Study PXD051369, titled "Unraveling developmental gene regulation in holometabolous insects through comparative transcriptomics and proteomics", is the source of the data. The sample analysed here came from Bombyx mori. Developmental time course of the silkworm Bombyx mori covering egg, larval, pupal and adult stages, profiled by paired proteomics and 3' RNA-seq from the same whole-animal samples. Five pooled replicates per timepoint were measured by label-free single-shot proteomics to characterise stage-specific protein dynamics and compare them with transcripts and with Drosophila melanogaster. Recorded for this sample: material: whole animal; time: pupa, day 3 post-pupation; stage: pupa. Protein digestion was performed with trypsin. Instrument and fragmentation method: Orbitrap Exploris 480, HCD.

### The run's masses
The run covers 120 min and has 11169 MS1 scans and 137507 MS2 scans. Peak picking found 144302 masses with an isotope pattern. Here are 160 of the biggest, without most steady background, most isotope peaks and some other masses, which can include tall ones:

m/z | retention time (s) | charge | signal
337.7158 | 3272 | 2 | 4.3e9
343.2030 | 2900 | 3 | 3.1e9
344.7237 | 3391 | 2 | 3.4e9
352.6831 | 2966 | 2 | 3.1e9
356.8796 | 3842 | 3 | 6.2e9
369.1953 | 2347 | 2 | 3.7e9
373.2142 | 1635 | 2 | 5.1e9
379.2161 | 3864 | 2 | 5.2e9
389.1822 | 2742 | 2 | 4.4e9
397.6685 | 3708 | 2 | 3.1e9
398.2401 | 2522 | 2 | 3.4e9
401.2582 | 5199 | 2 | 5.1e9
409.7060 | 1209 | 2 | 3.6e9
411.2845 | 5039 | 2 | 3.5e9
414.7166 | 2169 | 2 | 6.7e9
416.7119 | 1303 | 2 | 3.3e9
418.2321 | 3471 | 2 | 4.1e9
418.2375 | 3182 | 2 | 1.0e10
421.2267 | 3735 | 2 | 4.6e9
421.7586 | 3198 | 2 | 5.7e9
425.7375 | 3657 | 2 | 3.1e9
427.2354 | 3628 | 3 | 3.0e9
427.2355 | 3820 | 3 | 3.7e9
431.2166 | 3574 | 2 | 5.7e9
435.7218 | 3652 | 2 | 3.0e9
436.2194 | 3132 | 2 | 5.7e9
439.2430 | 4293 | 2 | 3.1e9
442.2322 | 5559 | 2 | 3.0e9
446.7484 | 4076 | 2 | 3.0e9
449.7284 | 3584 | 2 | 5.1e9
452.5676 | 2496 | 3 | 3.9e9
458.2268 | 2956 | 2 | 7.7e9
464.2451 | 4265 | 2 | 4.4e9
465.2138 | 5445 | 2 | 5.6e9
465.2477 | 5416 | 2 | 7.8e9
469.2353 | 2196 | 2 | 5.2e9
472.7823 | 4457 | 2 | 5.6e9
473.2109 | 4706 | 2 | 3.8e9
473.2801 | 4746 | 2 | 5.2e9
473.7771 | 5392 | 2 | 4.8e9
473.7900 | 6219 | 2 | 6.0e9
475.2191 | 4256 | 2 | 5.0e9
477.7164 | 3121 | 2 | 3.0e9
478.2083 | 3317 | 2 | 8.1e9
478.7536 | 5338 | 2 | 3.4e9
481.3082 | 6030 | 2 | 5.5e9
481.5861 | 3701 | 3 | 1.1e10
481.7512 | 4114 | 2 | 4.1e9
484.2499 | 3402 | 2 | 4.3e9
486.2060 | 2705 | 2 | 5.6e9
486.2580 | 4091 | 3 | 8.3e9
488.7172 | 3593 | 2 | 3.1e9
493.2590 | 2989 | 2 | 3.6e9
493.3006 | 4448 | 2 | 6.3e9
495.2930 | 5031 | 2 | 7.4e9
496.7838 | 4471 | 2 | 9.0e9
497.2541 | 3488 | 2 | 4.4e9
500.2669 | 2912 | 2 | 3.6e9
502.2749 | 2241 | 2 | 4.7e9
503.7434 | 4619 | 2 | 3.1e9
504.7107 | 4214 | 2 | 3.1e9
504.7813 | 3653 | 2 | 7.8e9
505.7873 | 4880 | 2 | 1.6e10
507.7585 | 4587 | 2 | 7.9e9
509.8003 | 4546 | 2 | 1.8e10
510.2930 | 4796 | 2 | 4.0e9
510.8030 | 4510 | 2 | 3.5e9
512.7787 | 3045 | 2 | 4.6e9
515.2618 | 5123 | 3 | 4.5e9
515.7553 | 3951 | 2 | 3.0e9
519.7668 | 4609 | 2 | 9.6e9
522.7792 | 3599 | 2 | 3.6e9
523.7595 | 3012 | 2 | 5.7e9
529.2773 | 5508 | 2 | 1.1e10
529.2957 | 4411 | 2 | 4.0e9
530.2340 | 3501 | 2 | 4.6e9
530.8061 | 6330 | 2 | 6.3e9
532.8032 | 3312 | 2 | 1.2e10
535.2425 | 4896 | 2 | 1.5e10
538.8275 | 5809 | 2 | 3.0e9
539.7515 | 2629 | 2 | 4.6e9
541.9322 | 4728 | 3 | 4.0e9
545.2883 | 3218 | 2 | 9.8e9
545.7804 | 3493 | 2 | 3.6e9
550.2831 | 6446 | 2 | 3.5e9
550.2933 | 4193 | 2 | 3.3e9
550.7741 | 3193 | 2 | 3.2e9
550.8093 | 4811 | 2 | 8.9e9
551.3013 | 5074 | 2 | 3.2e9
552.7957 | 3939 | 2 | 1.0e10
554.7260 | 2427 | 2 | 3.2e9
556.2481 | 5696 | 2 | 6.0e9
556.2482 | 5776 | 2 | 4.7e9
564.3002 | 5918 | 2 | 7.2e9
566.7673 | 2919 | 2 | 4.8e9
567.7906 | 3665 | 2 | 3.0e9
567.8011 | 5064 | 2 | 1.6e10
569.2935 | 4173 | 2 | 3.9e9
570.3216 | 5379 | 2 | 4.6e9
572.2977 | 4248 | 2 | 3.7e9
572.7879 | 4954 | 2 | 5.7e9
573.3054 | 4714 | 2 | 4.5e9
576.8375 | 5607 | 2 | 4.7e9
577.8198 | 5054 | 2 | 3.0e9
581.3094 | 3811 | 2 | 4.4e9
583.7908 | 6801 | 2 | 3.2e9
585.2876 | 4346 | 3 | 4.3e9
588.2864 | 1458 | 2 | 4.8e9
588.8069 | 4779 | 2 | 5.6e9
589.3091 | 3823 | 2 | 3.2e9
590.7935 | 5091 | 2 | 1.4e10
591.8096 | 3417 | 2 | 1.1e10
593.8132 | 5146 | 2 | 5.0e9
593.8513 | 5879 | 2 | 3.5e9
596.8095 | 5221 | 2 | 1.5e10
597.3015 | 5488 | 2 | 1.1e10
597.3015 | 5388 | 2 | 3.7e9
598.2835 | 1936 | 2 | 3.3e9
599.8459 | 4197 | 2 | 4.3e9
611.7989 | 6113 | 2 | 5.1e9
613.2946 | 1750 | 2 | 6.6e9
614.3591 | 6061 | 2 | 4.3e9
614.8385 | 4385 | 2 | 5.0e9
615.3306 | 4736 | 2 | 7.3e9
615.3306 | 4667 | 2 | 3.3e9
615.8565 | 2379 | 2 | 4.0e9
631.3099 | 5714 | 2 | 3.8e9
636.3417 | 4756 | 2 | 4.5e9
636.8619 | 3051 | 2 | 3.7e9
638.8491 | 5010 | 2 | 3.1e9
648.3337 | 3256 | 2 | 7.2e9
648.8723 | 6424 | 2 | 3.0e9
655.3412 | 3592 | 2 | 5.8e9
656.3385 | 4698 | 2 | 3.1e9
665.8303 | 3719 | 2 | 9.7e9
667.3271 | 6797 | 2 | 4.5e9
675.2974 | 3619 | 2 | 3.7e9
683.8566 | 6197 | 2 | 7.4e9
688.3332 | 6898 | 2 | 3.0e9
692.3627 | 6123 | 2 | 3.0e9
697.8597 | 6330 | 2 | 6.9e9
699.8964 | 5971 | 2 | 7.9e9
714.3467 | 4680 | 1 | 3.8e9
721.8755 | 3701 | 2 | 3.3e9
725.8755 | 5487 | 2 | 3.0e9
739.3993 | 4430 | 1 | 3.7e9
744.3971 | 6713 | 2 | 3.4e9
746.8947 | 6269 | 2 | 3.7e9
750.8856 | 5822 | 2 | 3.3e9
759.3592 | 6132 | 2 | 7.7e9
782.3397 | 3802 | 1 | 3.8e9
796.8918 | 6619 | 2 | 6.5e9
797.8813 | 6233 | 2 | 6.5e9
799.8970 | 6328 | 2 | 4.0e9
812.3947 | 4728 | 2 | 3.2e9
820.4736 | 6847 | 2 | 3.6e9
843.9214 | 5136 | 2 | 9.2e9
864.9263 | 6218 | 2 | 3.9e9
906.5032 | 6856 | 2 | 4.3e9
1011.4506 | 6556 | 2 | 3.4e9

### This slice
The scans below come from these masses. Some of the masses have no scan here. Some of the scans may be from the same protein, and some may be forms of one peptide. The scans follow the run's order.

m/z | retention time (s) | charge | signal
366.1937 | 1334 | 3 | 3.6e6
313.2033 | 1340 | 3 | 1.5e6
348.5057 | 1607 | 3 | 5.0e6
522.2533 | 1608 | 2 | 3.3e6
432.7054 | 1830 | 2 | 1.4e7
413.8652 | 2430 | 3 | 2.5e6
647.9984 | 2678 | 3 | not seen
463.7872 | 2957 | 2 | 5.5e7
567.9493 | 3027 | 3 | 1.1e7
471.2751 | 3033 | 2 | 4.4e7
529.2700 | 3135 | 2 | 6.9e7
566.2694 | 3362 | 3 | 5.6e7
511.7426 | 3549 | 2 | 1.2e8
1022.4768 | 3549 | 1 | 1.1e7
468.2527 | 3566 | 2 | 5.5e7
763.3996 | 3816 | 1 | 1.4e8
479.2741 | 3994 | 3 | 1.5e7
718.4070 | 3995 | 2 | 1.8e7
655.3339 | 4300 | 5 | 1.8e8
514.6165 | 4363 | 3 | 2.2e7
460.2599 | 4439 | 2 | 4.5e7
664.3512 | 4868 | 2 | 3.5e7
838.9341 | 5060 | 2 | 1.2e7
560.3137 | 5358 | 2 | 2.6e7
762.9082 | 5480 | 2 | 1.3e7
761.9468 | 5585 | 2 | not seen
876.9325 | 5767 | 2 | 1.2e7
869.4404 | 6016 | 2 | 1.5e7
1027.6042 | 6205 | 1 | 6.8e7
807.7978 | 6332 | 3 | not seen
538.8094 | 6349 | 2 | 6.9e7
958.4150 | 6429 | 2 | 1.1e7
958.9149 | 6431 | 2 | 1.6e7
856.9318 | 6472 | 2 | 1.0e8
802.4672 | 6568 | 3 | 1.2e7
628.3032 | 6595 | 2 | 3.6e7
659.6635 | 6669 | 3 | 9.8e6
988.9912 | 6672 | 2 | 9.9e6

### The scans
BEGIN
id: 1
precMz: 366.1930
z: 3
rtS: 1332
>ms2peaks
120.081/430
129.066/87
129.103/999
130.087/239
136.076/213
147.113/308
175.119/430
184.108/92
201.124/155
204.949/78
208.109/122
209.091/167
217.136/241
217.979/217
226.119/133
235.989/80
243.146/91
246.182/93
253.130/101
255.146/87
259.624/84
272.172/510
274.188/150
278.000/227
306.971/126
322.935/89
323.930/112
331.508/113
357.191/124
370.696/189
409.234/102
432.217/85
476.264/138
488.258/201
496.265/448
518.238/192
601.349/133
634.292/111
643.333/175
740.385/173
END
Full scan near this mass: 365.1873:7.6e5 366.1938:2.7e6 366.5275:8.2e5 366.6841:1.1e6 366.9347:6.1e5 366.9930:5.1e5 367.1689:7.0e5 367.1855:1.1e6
Likeliest peptide: NKNPFSHPR (prob. 0.99)
Fragment assignments: immonium F (120.081), y1 (175.119), b2-NH3 (226.119), b2 (243.146), y2-NH3 (255.146), y2 (272.172), b3 (357.191), y6++ (370.696), y3 (409.234), y4 (496.265), y5 (643.333), y6 (740.385)

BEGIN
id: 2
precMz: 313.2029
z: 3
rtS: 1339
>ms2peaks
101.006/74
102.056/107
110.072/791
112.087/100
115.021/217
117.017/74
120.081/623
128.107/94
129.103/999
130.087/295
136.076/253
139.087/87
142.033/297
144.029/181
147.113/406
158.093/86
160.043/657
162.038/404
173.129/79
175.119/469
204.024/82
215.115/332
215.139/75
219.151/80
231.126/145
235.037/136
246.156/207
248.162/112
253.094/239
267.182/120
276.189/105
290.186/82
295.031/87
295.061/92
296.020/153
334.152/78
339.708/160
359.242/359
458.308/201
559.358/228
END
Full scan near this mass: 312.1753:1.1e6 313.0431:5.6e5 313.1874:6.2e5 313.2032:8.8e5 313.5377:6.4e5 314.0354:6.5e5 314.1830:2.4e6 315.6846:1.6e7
Likeliest peptide: LKHTVLAR (prob. 0.99)
Fragment assignments: immonium H (110.072), immonium R-NH3 (112.087), y1-NH3 (158.093), y1 (175.119), y2 (246.156), b5++ (290.186), y6-H2O++ (339.708), y3 (359.242), y4 (458.308), y5 (559.358)

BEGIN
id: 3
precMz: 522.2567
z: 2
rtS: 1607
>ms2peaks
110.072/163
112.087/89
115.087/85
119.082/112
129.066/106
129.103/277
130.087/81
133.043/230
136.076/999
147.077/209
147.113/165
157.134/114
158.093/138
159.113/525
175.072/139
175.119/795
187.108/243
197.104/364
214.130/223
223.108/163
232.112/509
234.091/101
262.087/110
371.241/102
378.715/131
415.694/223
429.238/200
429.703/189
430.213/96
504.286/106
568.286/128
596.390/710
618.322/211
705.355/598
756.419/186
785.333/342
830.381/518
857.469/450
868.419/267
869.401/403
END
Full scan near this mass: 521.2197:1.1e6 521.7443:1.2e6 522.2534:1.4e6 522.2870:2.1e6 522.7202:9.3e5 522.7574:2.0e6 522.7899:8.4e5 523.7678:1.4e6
Likeliest peptide: GRPQEWDR (prob. 0.90)
Fragment assignments: immonium R-NH3 (112.087), y1-NH3 (158.093), y1 (175.119), b2-NH3 (197.104), b2 (214.130), y6++ (415.694), b5 (568.286), y6 (830.381)

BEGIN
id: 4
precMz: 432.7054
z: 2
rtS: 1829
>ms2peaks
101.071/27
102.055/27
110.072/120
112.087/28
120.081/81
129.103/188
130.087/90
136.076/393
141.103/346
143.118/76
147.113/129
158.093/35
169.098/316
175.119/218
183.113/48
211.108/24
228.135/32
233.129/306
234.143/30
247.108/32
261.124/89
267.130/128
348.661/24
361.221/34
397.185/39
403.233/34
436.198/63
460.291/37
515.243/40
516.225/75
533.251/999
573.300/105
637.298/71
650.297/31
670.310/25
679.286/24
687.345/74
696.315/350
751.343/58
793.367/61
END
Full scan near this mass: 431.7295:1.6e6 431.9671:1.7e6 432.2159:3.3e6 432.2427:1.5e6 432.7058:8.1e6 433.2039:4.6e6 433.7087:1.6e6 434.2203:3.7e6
Likeliest peptide: APYPTC[+57.0215]R (prob. 0.90)
Fragment assignments: immonium R-NH3 (112.087), immonium Y (136.076), a2 (141.103), y1-NH3 (158.093), b2 (169.098), y1 (175.119), int(PY-CO) (233.129), int(PY) (261.124), y4++ (267.130), y5++ (348.661), y6++ (397.185), y3 (436.198), y4-H2O (515.243), y4-NH3 (516.225), y4 (533.251), y5-NH3 (679.286), y5 (696.315), y6 (793.367)

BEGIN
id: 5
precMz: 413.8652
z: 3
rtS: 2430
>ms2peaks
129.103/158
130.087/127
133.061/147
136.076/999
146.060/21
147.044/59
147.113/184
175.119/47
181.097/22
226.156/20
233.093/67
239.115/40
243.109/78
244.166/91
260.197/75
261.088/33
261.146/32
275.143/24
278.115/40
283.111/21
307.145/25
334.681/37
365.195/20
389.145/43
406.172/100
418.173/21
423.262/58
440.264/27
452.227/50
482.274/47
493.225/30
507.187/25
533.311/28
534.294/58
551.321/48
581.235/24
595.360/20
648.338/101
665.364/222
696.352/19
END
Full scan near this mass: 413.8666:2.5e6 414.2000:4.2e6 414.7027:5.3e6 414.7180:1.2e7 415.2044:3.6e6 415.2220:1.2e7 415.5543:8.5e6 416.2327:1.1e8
Likeliest peptide: M[+15.9949]YGNYLTHPK (prob. 0.45)
Fragment assignments: y1-H2O (129.103), y1-NH3 (130.087), immonium Y (136.076), y1 (147.113), y2-H2O (226.156), int(TH) (239.115), y2 (244.166), int(NY) (278.115), a2 (283.111), b4-CH4SO (418.173), y4 (482.274), b5-CH4SO (581.235), y5 (595.360)

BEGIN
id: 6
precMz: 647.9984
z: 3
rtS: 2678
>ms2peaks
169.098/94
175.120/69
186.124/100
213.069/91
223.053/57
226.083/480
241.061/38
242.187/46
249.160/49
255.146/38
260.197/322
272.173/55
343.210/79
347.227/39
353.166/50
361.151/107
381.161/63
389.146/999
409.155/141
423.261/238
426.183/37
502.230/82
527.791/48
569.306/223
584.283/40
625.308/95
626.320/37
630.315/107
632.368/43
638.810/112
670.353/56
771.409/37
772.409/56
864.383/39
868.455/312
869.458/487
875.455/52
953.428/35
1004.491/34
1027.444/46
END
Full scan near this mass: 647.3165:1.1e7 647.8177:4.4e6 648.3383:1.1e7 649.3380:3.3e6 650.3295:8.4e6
Likeliest peptide: VKQEPVEQEDQADVSIK (prob. 0.90)
Fragment assignments: y2-H2O (242.187), y2 (260.197), y3 (347.227), y6 (632.368), y8 (875.455), y9 (1004.491)

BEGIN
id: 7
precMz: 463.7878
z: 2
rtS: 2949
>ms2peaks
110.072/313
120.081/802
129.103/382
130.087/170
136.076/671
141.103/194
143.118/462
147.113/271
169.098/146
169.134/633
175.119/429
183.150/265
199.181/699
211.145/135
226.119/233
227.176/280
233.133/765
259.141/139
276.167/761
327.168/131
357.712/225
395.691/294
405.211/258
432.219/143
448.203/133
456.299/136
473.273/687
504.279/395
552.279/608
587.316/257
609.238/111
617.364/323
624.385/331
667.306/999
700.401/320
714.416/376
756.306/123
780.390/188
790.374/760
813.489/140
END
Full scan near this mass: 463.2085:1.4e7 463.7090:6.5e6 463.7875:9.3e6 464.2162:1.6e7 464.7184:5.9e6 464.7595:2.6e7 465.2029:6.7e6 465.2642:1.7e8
Likeliest peptide: ILINPQTK (prob. 0.99)
Fragment assignments: y1-H2O (129.103), y1-NH3 (130.087), y1 (147.113), a2 (199.181), b2 (227.176), y4 (473.273), y5 (587.316), y6 (700.401), y7 (813.489)
Further peaks fit a co-eluting peptide: M[+15.9949]IDFETR/2 at m/z 464.22, with y1 (175.119), y2 (276.167), y3 (405.211), y4 (552.279), y5 (667.306), y6 (780.390)

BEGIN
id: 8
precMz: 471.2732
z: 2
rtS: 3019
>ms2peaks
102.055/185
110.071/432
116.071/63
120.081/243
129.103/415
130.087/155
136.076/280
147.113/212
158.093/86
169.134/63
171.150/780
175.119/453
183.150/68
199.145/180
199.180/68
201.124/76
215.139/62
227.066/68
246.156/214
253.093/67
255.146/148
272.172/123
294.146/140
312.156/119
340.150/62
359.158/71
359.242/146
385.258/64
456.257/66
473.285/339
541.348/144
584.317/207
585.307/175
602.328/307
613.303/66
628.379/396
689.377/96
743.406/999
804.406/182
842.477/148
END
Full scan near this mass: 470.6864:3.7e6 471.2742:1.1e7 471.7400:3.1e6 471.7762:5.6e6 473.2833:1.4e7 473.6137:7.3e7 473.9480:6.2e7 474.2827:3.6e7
Likeliest peptide: VVDSGVIPR (prob. 0.99)
Fragment assignments: y1-NH3 (158.093), a2 (171.150), y1 (175.119), b2 (199.145), y2-NH3 (255.146), y2 (272.172), int(VDSG) (359.158), y3 (385.258), y5 (541.348), y6 (628.379), y7 (743.406), y8 (842.477)

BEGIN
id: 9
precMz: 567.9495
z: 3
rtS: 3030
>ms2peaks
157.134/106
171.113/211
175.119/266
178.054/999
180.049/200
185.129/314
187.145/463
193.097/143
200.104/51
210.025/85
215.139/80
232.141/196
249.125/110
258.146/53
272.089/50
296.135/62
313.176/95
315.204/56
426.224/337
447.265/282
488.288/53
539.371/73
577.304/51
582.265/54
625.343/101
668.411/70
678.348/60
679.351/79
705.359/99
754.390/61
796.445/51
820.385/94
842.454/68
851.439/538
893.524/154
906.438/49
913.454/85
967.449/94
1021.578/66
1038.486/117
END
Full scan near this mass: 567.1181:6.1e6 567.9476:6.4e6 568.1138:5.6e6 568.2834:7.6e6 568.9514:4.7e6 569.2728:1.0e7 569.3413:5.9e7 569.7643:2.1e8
Likeliest peptide: TISAHTNAPAM[+15.9949]MIAEK (prob. 0.25) or TISAHTNAPAMM[+15.9949]IAEK (prob. 0.25)
These differ only in where the modification sits.
Fragment assignments (first sequence): a2 (187.145), b2 (215.139), y2-H2O (258.146), y8 (906.438)

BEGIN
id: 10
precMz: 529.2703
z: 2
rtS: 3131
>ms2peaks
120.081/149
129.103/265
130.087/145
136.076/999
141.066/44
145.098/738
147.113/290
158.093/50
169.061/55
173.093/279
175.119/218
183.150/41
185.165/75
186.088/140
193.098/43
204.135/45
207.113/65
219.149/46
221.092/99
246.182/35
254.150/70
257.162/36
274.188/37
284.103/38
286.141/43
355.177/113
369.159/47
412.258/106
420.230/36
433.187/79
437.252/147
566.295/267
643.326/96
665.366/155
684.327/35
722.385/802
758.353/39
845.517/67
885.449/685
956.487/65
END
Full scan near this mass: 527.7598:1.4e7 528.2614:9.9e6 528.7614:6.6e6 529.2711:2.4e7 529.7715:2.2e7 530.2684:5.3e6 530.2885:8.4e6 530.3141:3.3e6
Likeliest peptide: TAYGVEYVR (prob. 0.99)
Fragment assignments: immonium Y (136.076), a2 (145.098), y1-NH3 (158.093), b2 (173.093), y1 (175.119), int(YG-CO) (193.098), int(YG) (221.092), y2-NH3 (257.162), y2 (274.188), int(GVE) (286.141), y3-NH3 (420.230), y3 (437.252), y4 (566.295), y5 (665.366), y6 (722.385), y7 (885.449), y8 (956.487)

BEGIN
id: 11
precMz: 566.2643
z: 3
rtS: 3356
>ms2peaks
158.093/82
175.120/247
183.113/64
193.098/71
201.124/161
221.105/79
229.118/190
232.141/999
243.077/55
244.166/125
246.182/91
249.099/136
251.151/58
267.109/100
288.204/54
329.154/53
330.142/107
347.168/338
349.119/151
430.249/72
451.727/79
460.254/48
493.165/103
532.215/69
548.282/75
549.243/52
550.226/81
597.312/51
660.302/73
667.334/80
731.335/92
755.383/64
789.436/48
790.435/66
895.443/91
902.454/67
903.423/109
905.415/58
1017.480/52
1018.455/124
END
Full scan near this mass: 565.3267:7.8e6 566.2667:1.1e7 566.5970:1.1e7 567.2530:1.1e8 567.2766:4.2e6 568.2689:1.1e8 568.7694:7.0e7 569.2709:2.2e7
Likeliest peptide: EHEDYKDLYEEVK (prob. 0.90)
Fragment assignments: y2 (246.182), b2-H2O (249.099), b2 (267.109), b4-H2O (493.165), y5 (667.334), y7 (895.443)

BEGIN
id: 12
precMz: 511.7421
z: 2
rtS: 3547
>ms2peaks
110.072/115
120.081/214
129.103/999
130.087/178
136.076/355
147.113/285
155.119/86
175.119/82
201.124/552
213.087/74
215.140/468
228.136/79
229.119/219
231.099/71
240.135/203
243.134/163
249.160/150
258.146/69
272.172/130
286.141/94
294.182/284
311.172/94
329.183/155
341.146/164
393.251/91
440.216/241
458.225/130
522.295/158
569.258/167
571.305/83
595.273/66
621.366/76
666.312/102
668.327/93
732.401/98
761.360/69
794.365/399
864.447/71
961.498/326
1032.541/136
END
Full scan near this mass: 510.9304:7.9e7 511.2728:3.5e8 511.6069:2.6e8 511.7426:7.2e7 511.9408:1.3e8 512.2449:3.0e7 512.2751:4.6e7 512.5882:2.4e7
Likeliest peptide: DIGAAMGTMR (prob. 0.99)
Fragment assignments: y1 (175.119), a2 (201.124), b2 (229.119), a3 (258.146), b3 (286.141), y5 (595.273), y6 (666.312), y8 (794.365)
Further peaks fit a co-eluting peptide: LEEKAPDQVEVFK/3 at m/z 511.27, with y1 (147.113), b2 (243.134), y2 (294.182), y3 (393.251), y4 (522.295), y5 (621.366), y7 (864.447), y8 (961.498), y9 (1032.541)

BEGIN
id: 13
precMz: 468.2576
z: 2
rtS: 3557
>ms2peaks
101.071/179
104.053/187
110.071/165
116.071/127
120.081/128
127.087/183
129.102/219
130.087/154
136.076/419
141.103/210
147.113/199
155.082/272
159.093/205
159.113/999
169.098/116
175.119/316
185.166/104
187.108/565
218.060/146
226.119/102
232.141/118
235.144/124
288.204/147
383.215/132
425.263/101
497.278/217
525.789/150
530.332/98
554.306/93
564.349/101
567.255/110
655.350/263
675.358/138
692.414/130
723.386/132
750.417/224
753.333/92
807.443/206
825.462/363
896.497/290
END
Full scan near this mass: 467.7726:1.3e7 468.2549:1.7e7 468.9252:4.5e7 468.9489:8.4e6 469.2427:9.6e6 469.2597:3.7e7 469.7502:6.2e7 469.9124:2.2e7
Likeliest peptide: GC[+57.0215]IM[+15.9949]VLVK (prob. 0.90)
Fragment assignments: immonium M (104.053), y1-H2O (129.102), y1-NH3 (130.087), y1 (147.113), b2 (218.060)
Further peaks fit a co-eluting peptide: SVAPGPAGLTEHLR/3 at m/z 468.93, with y1 (175.119), b2 (187.108), y2 (288.204), y3 (425.263), y4 (554.306), y5 (655.350), b9 (750.417), y7 (825.462), y8 (896.497)

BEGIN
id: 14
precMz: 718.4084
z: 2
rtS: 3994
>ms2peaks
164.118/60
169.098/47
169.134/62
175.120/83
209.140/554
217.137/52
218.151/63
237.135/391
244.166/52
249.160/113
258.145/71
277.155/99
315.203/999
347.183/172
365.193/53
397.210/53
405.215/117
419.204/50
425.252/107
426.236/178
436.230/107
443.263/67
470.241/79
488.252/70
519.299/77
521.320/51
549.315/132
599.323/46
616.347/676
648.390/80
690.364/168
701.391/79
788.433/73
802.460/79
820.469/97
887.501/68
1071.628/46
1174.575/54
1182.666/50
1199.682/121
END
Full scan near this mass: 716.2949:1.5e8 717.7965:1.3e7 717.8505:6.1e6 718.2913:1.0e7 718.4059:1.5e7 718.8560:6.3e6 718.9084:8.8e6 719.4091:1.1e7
Likeliest peptide: HVQALVATPPFQK (prob. 0.99)
Fragment assignments: a2 (209.140), b2 (237.135), y2-NH3 (258.145), b3-H2O (347.183), b3 (365.193), y3-NH3 (405.215), b4-NH3 (419.204), b4 (436.230), int(PPFQ) (470.241), y4 (519.299), a5 (521.320), b5 (549.315), y5-NH3 (599.323), y5 (616.347), b6 (648.390), y7 (788.433), b8-H2O (802.460), b8 (820.469), y8 (887.501), y10 (1071.628), y11 (1199.682)

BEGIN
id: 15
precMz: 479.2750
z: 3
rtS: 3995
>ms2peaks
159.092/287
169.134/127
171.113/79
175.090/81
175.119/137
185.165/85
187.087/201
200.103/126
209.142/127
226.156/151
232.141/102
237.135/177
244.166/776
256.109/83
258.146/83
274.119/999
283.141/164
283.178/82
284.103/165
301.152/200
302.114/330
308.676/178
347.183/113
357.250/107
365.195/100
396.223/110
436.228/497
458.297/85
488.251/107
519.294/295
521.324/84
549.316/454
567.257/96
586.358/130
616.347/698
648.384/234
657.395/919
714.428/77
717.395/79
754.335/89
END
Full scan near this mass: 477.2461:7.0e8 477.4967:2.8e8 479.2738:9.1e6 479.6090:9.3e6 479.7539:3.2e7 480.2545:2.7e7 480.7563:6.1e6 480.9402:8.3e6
The same neutral mass as scan 14, at another charge and at about the same time. Recurring here: that scan's b2, b3, b4, b5, b6, y4 and y5.
Likeliest peptide: HVQALVATPPFQK (prob. 0.99)
Fragment assignments: a2 (209.142), b2 (237.135), y2-NH3 (258.146), y5++ (308.676), b3-H2O (347.183), b3 (365.195), b4 (436.228), y4 (519.294), a5 (521.324), b5 (549.316), y5 (616.347), b6 (648.384), y6 (717.395)

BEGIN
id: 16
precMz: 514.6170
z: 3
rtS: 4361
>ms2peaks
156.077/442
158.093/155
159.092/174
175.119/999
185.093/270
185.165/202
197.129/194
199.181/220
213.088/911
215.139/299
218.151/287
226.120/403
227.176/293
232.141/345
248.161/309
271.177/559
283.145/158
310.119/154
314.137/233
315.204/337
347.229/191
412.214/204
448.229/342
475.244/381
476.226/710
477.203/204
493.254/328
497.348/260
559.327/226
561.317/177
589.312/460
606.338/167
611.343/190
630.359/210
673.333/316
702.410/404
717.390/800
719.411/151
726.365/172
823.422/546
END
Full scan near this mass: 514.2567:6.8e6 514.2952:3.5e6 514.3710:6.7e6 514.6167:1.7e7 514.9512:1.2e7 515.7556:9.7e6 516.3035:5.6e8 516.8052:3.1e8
Likeliest peptide: QNLHILPDTYVTK (prob. 0.99)
Fragment assignments: y2 (248.161), int(PDT) (314.137), y3 (347.229), y7++ (412.214), b4-H2O (475.244), b4-NH3 (476.226), int(PDTY) (477.203), b4 (493.254), b5-NH3 (589.312), b5 (606.338), y5 (611.343), y6 (726.365), y7 (823.422)

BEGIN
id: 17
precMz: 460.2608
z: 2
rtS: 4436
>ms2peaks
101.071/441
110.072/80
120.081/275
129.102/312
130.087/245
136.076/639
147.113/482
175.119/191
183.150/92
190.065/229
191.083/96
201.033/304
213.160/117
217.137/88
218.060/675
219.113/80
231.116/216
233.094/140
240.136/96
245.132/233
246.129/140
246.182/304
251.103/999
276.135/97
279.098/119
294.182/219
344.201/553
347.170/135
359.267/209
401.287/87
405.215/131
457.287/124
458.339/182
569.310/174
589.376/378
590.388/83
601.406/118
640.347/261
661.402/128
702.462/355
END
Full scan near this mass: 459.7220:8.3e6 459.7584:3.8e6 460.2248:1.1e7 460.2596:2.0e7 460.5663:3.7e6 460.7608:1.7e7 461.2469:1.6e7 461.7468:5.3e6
Likeliest peptide: GC[+57.0215]IMVLVK (prob. 0.99)
Fragment assignments: y1-H2O (129.102), y1-NH3 (130.087), y1 (147.113), a2 (190.065), b2 (218.060), y2 (246.182), int(IMV) (344.201), y3 (359.267), int(IMVL) (457.287), y4 (458.339), y5 (589.376), y6 (702.462)

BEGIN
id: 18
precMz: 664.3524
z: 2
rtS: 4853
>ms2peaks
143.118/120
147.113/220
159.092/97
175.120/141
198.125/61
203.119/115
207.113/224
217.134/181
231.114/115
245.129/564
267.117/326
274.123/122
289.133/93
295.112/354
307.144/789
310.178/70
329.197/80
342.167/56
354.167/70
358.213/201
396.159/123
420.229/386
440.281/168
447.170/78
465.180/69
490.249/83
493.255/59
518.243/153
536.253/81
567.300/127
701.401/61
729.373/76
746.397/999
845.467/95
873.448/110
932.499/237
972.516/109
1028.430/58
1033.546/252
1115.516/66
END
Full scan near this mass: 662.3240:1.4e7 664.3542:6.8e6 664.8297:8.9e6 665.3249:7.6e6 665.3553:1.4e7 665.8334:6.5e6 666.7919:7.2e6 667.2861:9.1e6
Likeliest peptide: no confident match
Some peaks fit a peptide that may have been co-isolated: M[+15.9949]FTSVPGVFGNR/2 at m/z 664.33, with y1 (175.120), b2 (295.112), b3 (396.159), y4 (493.255), y7 (746.397), y8 (845.467), y9 (932.499), y10 (1033.546)

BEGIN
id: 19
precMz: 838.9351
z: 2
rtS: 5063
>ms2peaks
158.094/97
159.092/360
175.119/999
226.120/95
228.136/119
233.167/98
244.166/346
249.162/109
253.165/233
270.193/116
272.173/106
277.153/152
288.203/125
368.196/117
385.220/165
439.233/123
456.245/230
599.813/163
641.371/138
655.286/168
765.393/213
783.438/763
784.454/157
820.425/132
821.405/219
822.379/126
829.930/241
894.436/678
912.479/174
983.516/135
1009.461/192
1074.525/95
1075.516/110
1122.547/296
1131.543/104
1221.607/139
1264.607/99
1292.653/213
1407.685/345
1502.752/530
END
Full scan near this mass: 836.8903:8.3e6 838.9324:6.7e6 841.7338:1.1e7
Likeliest peptide: IRDAVIDEAFGSIDR (prob. 0.99)
Fragment assignments: y1-NH3 (158.094), y1 (175.119), b2-NH3 (253.165), b2 (270.193), b3-NH3 (368.196), b3 (385.220), b4-NH3 (439.233), y7 (765.393), b7 (783.438), precursor-H2O++ (829.930), y8 (894.436), b8 (912.479), b9 (983.516), y9 (1009.461), y10 (1122.547), y11 (1221.607), y12 (1292.653), y13 (1407.685), b14 (1502.752)

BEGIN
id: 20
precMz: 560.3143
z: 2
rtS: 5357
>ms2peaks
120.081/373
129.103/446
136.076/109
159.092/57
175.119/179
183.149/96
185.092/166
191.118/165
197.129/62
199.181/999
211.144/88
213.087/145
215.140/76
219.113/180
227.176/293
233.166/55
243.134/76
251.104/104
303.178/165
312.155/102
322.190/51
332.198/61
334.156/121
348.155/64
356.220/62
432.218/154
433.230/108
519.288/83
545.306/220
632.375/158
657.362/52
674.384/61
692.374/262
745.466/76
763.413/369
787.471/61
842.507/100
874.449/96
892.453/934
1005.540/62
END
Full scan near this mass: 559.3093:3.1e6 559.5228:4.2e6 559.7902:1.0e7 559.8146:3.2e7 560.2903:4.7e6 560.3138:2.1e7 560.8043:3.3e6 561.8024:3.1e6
Likeliest peptide: LIEAFLEAGR isolated at M+1 (prob. 0.99)
Fragment assignments: immonium F (120.081), y1 (175.119), int(AF-CO) (191.118), a2 (199.181), int(IE-CO) (215.140), int(AF) (219.113), b2 (227.176), int(IE) (243.134), y3 (303.178), int(AFL) (332.198), int(EAF) (348.155), b3 (356.220), y4 (432.218), y5 (545.306), y6 (692.374), y7 (763.413), y8-H2O (874.449), y8 (892.453), y9 (1005.540)

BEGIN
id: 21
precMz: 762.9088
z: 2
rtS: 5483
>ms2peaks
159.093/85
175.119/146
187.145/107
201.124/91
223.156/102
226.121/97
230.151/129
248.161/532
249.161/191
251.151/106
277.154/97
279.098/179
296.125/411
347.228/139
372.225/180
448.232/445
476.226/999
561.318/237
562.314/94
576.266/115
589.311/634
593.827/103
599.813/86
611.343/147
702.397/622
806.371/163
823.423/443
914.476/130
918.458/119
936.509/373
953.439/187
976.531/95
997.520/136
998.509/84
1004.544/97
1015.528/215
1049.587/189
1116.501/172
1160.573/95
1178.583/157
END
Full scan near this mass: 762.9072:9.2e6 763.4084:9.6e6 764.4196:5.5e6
Compared with scan 16, the neutral mass is about 17.03 Da lighter. The peaks in common include scan 16's y2, y3, y5 and y7. Moved by the same mass: that scan's b4 to 476.226, b5 to 589.311.
Likeliest peptide: [-17.0265]-QNLHILPDTYVTK (prob. 0.99)
Fragment assignments: int(VT) (201.124), int(LH-CO) (223.156), y2-H2O (230.151), y2 (248.161), int(LH) (251.151), y3 (347.228), a4 (448.232), b4 (476.226), a5 (561.318), int(PDTYV) (576.266), b5 (589.311), y10++ (593.827), y5 (611.343), b6 (702.397), y7 (823.423), b8 (914.476), y8 (936.509), b9-H2O (997.520), b9-NH3 (998.509), b9 (1015.528), y9 (1049.587), b10-H2O (1160.573), b10 (1178.583)

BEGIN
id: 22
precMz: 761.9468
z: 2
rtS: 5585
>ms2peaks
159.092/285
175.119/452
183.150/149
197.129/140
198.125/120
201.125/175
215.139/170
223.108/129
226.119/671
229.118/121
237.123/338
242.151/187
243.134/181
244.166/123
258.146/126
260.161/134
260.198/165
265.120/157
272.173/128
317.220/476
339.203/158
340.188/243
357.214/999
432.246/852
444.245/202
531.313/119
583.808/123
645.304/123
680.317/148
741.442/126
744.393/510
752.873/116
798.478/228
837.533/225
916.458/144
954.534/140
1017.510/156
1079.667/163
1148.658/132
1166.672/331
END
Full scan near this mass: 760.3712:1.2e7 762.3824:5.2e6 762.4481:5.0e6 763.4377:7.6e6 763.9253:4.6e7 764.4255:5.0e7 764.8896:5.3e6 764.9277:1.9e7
Likeliest peptide: KEVILSAGPIASPQL (prob. 0.99)
Fragment assignments: int(AGP) (226.119), y2-H2O (242.151), y2-NH3 (243.134), b2 (258.146), y2 (260.161), b3-H2O (339.203), b3-NH3 (340.188), b3 (357.214), y4 (444.245), b11-H2O++ (531.313), b7 (741.442), b8 (798.478), b11 (1079.667), b12-H2O (1148.658), b12 (1166.672)

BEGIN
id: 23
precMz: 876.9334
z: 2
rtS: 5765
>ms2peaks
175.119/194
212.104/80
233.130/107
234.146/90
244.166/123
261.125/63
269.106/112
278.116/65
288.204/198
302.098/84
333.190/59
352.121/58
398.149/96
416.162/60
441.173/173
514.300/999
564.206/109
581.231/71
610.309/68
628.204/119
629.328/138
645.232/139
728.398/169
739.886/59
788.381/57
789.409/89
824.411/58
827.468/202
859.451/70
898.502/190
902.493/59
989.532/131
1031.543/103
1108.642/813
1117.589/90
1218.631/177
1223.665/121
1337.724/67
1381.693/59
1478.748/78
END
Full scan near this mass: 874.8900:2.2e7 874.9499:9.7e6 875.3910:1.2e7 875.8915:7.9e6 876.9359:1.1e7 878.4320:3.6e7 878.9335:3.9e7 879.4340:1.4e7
Likeliest peptide: M[+15.9949]GPNNDPLAVVDPELR (prob. 0.99)
Fragment assignments: y1 (175.119), int(PN) (212.104), y2 (288.204), b4-H2O (398.149), b4 (416.162), int(PNND) (441.173), y4 (514.300), b6-CH4SO (581.231), b6-NH3 (628.204), y5 (629.328), b6 (645.232), y6 (728.398), y7 (827.468), y8 (898.502), y10 (1108.642), y11 (1223.665), y12 (1337.724)

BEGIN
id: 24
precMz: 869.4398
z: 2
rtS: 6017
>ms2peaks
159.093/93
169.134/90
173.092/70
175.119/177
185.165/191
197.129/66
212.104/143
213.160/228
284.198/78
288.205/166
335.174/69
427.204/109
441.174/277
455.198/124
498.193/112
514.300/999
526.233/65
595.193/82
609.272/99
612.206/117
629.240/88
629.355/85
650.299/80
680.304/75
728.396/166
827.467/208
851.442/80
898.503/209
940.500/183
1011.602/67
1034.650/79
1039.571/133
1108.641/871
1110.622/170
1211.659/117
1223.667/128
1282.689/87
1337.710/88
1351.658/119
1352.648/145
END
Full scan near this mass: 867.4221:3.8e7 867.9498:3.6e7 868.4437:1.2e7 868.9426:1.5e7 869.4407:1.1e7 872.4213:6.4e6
Likeliest peptide: MGPNNDPLAVVDPELR isolated at M+1 (prob. 0.99)
Fragment assignments: y1 (175.119), int(PN) (212.104), int(LAV) (284.198), y2 (288.205), int(PNND) (441.174), y4 (514.300), b6-NH3 (612.206), b6 (629.240), y6 (728.396), y7 (827.467), y8 (898.503), y10 (1108.641), y11 (1223.667), y12 (1337.710)

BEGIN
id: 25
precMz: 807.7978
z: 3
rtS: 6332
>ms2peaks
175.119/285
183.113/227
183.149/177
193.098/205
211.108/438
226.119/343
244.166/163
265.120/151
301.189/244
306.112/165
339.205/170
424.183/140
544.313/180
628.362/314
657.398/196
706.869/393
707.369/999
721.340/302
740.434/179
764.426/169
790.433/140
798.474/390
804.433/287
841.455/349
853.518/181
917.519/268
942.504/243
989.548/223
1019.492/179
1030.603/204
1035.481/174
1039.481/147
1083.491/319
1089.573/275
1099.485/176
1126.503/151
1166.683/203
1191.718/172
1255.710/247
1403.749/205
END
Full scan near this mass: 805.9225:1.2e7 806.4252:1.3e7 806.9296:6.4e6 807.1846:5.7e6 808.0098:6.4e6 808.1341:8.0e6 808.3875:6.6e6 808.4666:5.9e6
Likeliest peptide: KEVILSAGPIASPQLLM[+15.9949]LSGVGPK (prob. 0.90)
Fragment assignments: int(AGP) (226.119), y2 (244.166), y3 (301.189), b3-H2O (339.205), y6 (544.313), y12++ (628.362), y7 (657.398), y8-CH4SO (740.434), b8 (798.474), y8 (804.433), y9-CH4SO (853.518), y9 (917.519), y10 (1030.603), b12 (1166.683), y12-CH4SO (1191.718), y12 (1255.710)

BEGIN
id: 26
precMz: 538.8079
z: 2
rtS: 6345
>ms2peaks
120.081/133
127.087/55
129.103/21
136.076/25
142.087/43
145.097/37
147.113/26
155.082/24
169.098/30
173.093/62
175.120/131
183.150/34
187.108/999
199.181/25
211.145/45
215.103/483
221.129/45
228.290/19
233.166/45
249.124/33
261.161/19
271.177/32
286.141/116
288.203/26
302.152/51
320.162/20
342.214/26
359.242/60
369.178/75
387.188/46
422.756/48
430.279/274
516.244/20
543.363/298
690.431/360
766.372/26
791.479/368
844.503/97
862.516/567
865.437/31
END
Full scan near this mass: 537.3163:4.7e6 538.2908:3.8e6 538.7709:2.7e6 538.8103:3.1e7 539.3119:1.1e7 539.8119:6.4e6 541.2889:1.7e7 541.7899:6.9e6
Likeliest peptide: DVATFIAAIR (prob. 0.99)
Fragment assignments: immonium F (120.081), int(AT-CO) (145.097), int(AT-H2O) (155.082), int(AT) (173.093), y1 (175.120), a2 (187.108), b2 (215.103), int(TF-CO) (221.129), int(FI-CO) (233.166), int(TF) (249.124), int(FI) (261.161), y2-NH3 (271.177), b3 (286.141), y2 (288.203), int(ATF-H2O) (302.152), int(ATF) (320.162), y3-NH3 (342.214), y3 (359.242), b4-H2O (369.178), b4 (387.188), y8-H2O++ (422.756), y4 (430.279), b5-H2O (516.244), y5 (543.363), y6 (690.431), y7 (791.479), y8-H2O (844.503), y8 (862.516)

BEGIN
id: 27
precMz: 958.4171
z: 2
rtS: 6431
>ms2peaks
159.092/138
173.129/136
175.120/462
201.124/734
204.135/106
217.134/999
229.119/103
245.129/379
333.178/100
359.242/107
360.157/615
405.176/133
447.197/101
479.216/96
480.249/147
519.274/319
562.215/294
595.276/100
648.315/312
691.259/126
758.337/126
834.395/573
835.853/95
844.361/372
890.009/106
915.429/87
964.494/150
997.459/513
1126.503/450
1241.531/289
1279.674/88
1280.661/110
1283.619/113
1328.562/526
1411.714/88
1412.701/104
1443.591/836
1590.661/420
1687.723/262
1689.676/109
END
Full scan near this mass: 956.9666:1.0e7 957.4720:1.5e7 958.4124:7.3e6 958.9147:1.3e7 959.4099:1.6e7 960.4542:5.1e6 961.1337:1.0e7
Likeliest peptide: DIPFDSDEYWEC[+57.0215]AIR (prob. 0.99)
Fragment assignments: immonium W (159.092), y1 (175.120), a2 (201.124), int(PF-CO) (217.134), b2 (229.119), int(PF) (245.129), y3 (359.242), int(PFD) (360.157), y4 (519.274), int(PFDSD) (562.215), y5 (648.315), int(PFDSDE) (691.259), y6 (834.395), y13-NH3++ (835.853), y13++ (844.361), y7 (997.459), y8 (1126.503), y9 (1241.531), y10 (1328.562), y11 (1443.591), y12 (1590.661), y13 (1687.723)

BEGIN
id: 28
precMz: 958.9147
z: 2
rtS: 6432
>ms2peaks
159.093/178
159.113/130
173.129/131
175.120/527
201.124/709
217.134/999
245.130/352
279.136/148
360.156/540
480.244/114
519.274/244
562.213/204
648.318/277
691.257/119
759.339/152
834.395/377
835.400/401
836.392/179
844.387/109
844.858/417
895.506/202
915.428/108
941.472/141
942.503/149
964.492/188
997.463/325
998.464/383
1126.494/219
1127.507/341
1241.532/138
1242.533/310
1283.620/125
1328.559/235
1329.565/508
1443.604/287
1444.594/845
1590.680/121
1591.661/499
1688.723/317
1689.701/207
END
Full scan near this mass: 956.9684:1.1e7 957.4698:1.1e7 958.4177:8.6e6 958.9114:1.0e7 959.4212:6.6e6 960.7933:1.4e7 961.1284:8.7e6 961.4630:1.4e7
Likeliest peptide: DIPFDSDEYWEC[+57.0215]AIR isolated at M+1 (prob. 0.99)
Fragment assignments: immonium W (159.093), y1 (175.120), a2 (201.124), int(PFD) (360.156), y4 (519.274), y5 (648.318), int(PFDSDE) (691.257), y6 (834.395), y6 M+1 (835.400), y7 (997.463), y7 M+1 (998.464), y8 (1126.494), y9 (1241.532), y9 M+1 (1242.533), y10 (1328.559), y10 M+1 (1329.565), y11 (1443.604), y12 (1590.680)

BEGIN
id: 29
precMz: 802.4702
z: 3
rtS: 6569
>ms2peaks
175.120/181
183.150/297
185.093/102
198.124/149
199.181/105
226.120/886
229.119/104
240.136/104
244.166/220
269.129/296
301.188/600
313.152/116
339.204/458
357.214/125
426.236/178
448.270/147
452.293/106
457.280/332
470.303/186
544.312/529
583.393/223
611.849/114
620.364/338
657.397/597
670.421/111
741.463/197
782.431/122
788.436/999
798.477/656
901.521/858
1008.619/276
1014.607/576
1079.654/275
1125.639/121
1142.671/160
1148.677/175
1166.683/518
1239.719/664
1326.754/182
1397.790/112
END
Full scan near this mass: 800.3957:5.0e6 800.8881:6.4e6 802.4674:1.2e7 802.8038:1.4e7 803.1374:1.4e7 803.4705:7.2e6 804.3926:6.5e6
Compared with scan 25, this peptide measures about 15.98 Da lighter. The peaks in common include that scan's b8, b12, y2, y3, y6 and y7. Moved by the same mass, divided by the ion's charge: scan 25's y8 to 788.436, y9 to 901.521, y10 to 1014.607, y12 to 1239.719, y12++ to 620.364.
Likeliest peptide: KEVILSAGPIASPQLLMLSGVGPK (prob. 0.99)
Fragment assignments: int(SP) (185.093), int(PQ-CO) (198.124), int(PQ) (226.120), int(EV) (229.119), b2-H2O (240.136), y2 (244.166), y3 (301.188), int(SPQ) (313.152), b3-H2O (339.204), b3 (357.214), int(SPQL) (426.236), b9++ (448.270), b4-H2O (452.293), y5 (457.280), b4 (470.303), y6 (544.312), y12-NH3++ (611.849), y12++ (620.364), y7 (657.397), b6 (670.421), y8 (788.436), b8 (798.477), y9 (901.521), b10 (1008.619), y10 (1014.607), b11 (1079.654), y11-NH3 (1125.639), y11 (1142.671), b12-H2O (1148.677), b12 (1166.683), y12 (1239.719), y13 (1326.754), y14 (1397.790)

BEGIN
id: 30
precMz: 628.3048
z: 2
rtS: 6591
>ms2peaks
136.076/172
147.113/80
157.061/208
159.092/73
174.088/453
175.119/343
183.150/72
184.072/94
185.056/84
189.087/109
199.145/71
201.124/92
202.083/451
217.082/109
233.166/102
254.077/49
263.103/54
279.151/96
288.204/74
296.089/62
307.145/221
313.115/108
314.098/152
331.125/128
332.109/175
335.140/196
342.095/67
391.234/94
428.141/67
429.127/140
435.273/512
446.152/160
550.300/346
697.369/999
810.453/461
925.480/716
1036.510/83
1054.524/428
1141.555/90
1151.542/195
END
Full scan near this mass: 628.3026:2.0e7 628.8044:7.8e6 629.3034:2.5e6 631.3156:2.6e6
Likeliest peptide: NSEDIFDFLR (prob. 0.99)
Fragment assignments: a2 (174.088), y1 (175.119), b2-H2O (184.072), b2-NH3 (185.056), int(SE-CO) (189.087), b2 (202.083), int(SE) (217.082), int(FD) (263.103), y2 (288.204), b3-H2O (313.115), b3-NH3 (314.098), b3 (331.125), int(SED) (332.109), b4-H2O (428.141), b4-NH3 (429.127), y3 (435.273), b4 (446.152), y4 (550.300), y5 (697.369), y6 (810.453), y7 (925.480), y8-H2O (1036.510), y8 (1054.524), y9 (1141.555)

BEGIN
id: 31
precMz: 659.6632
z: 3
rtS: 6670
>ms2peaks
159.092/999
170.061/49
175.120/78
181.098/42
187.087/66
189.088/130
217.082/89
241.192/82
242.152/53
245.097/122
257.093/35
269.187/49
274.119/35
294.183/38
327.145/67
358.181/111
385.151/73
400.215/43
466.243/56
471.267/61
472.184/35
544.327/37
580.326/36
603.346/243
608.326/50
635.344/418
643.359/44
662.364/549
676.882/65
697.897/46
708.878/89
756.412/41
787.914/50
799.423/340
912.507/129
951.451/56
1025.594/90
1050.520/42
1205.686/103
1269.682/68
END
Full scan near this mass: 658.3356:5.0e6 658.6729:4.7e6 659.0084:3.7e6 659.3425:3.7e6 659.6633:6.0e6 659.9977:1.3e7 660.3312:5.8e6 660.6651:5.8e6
Likeliest peptide: DTWSAFPM[+15.9949]LLHPVSFGR (prob. 0.99)
Fragment assignments: immonium W (159.092), y1 (175.120), a2 (189.088), b2 (217.082), int(PM[+15.9949]) (245.097), int(WS) (274.119), int(PM[+15.9949]L) (358.181), b3-H2O (385.151), y7++ (400.215), y4 (466.243), int(PM[+15.9949]LL) (471.267), b4-H2O (472.184), y11-CH4SO++ (603.346), int(PM[+15.9949]LLH) (608.326), y11++ (635.344), y6 (662.364), y12-CH4SO++ (676.882), y12++ (708.878), y14++ (787.914), y7 (799.423), y8 (912.507), y9 (1025.594), y11-CH4SO (1205.686), y11 (1269.682)

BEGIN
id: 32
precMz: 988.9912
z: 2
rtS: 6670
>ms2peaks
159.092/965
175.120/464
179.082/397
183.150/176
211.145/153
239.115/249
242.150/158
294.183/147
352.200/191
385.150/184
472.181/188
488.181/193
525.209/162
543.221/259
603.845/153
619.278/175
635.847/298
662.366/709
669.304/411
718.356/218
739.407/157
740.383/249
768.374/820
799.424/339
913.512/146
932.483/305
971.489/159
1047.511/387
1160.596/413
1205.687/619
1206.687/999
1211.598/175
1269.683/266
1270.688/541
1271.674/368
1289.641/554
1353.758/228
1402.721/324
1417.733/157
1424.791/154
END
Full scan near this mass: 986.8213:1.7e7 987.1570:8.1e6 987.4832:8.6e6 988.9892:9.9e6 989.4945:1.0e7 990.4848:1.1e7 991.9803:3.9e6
The same neutral mass as scan 31, in a different charge state and at about the same time. The peaks in common include scan 31's y1, y6, y7 and y11.
Likeliest peptide: DTWSAFPM[+15.9949]LLHPVSFGR (prob. 0.90)
Fragment assignments: immonium W (159.092), y1 (175.120), b3-H2O (385.150), b4-H2O (472.181), b5-H2O (543.221), y6 (662.366), y7 (799.424), y11-CH4SO (1205.687), y11 (1269.683)
Further peaks fit a co-eluting peptide: EFNDALELDTIVNASGDR/2 at m/z 989.97, with y6 (619.278), y9 (932.483), y10 (1047.511), y11 (1160.596), y12 (1289.641), y13 (1402.721)

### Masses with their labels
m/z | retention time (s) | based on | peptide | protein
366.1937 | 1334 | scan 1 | NKNPFSHPR | Glucose-methanol-choline oxidoreductase N-terminal domain-containing protein (A0A8R2DMH6)
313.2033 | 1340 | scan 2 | LKHTVLAR | a variant or close relative of Glucose-methanol-choline oxidoreductase N-terminal domain-containing protein (A0A8R2DMH6)
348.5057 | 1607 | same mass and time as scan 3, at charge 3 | GRPQEWDR | Glucose-methanol-choline oxidoreductase N-terminal domain-containing protein (A0A8R2DMH6)
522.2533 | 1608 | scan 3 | GRPQEWDR | Glucose-methanol-choline oxidoreductase N-terminal domain-containing protein (A0A8R2DMH6)
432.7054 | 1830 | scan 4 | APYPTC[+57.0215]R | Glucose-methanol-choline oxidoreductase N-terminal domain-containing protein (A0A8R2DMH6)
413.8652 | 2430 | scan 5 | M[+15.9949]YGNYLTHPK (only a guess) | Glucose-methanol-choline oxidoreductase N-terminal domain-containing protein (A0A8R2DMH6), if the peptide is right
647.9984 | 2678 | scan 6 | VKQEPVEQEDQADVSIK | H/ACA ribonucleoprotein complex subunit 2 (Q1HPV4)
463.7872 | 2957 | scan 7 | ILINPQTK | Glucose-methanol-choline oxidoreductase N-terminal domain-containing protein (A0A8R2DMH6)
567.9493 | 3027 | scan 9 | TISAHTNAPAM[+15.9949]MIAEK (only a guess) | Glucose-methanol-choline oxidoreductase N-terminal domain-containing protein (A0A8R2DMH6), if the peptide is right
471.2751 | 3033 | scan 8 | VVDSGVIPR | Glucose-methanol-choline oxidoreductase N-terminal domain-containing protein (A0A8R2DMH6)
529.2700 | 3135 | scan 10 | TAYGVEYVR | Glucose-methanol-choline oxidoreductase N-terminal domain-containing protein (A0A8R2DMH6)
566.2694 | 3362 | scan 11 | EHEDYKDLYEEVK | H/ACA ribonucleoprotein complex subunit 2 (Q1HPV4)
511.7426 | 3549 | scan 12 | DIGAAMGTMR | H/ACA ribonucleoprotein complex subunit 2 (Q1HPV4)
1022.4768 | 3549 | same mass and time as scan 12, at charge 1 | DIGAAMGTMR | H/ACA ribonucleoprotein complex subunit 2 (Q1HPV4)
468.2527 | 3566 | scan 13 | GC[+57.0215]IM[+15.9949]VLVK | H/ACA ribonucleoprotein complex subunit 2 (Q1HPV4)
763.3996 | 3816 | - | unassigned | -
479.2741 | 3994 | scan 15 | HVQALVATPPFQK | Glucose-methanol-choline oxidoreductase N-terminal domain-containing protein (A0A8R2DMH6)
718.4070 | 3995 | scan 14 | HVQALVATPPFQK | Glucose-methanol-choline oxidoreductase N-terminal domain-containing protein (A0A8R2DMH6)
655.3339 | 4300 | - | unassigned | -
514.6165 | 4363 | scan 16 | QNLHILPDTYVTK | Glucose-methanol-choline oxidoreductase N-terminal domain-containing protein (A0A8R2DMH6)
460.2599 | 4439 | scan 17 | GC[+57.0215]IMVLVK | H/ACA ribonucleoprotein complex subunit 2 (Q1HPV4)
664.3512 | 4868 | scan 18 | unassigned | -
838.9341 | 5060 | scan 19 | IRDAVIDEAFGSIDR | Glucose-methanol-choline oxidoreductase N-terminal domain-containing protein (A0A8R2DMH6)
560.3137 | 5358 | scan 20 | LIEAFLEAGR isolated at M+1 | Glucose-methanol-choline oxidoreductase N-terminal domain-containing protein (A0A8R2DMH6)
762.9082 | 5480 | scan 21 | [-17.0265]-QNLHILPDTYVTK | Glucose-methanol-choline oxidoreductase N-terminal domain-containing protein (A0A8R2DMH6)
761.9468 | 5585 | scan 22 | KEVILSAGPIASPQL | Glucose-methanol-choline oxidoreductase N-terminal domain-containing protein (A0A8R2DMH6)
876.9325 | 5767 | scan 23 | M[+15.9949]GPNNDPLAVVDPELR | a variant or close relative of Glucose-methanol-choline oxidoreductase N-terminal domain-containing protein (A0A8R2DMH6)
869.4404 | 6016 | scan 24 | MGPNNDPLAVVDPELR isolated at M+1 | a variant or close relative of Glucose-methanol-choline oxidoreductase N-terminal domain-containing protein (A0A8R2DMH6)
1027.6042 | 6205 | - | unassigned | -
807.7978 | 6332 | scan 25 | KEVILSAGPIASPQLLM[+15.9949]LSGVGPK | Glucose-methanol-choline oxidoreductase N-terminal domain-containing protein (A0A8R2DMH6)
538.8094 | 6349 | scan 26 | DVATFIAAIR | Glucose-methanol-choline oxidoreductase N-terminal domain-containing protein (A0A8R2DMH6)
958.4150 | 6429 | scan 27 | DIPFDSDEYWEC[+57.0215]AIR | Glucose-methanol-choline oxidoreductase N-terminal domain-containing protein (A0A8R2DMH6)
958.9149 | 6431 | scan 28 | DIPFDSDEYWEC[+57.0215]AIR isolated at M+1 | Glucose-methanol-choline oxidoreductase N-terminal domain-containing protein (A0A8R2DMH6)
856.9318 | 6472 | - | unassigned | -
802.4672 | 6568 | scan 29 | KEVILSAGPIASPQLLMLSGVGPK | Glucose-methanol-choline oxidoreductase N-terminal domain-containing protein (A0A8R2DMH6)
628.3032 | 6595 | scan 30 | NSEDIFDFLR | Glucose-methanol-choline oxidoreductase N-terminal domain-containing protein (A0A8R2DMH6)
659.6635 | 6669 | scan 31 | DTWSAFPM[+15.9949]LLHPVSFGR | Glucose-methanol-choline oxidoreductase N-terminal domain-containing protein (A0A8R2DMH6)
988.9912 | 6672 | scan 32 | DTWSAFPM[+15.9949]LLHPVSFGR | Glucose-methanol-choline oxidoreductase N-terminal domain-containing protein (A0A8R2DMH6)

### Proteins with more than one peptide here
- Scans 1, 2, 3, 4, 7, 8, 10, 14, 15, 16, 19, 20, 21, 22, 23, 24, 25, 26, 27, 28, 29, 30, 31 and 32: 18 peptides of Glucose-methanol-choline oxidoreductase N-terminal domain-containing protein (A0A8R2DMH6) or of its close relatives. Scans 5 and 9 may belong here too.
- Scans 6, 11, 12, 13 and 17: 4 peptides of H/ACA ribonucleoprotein complex subunit 2 (732976, Q1HPV4). These scans cover residues 4-20 and 116-146 of its 156 residues.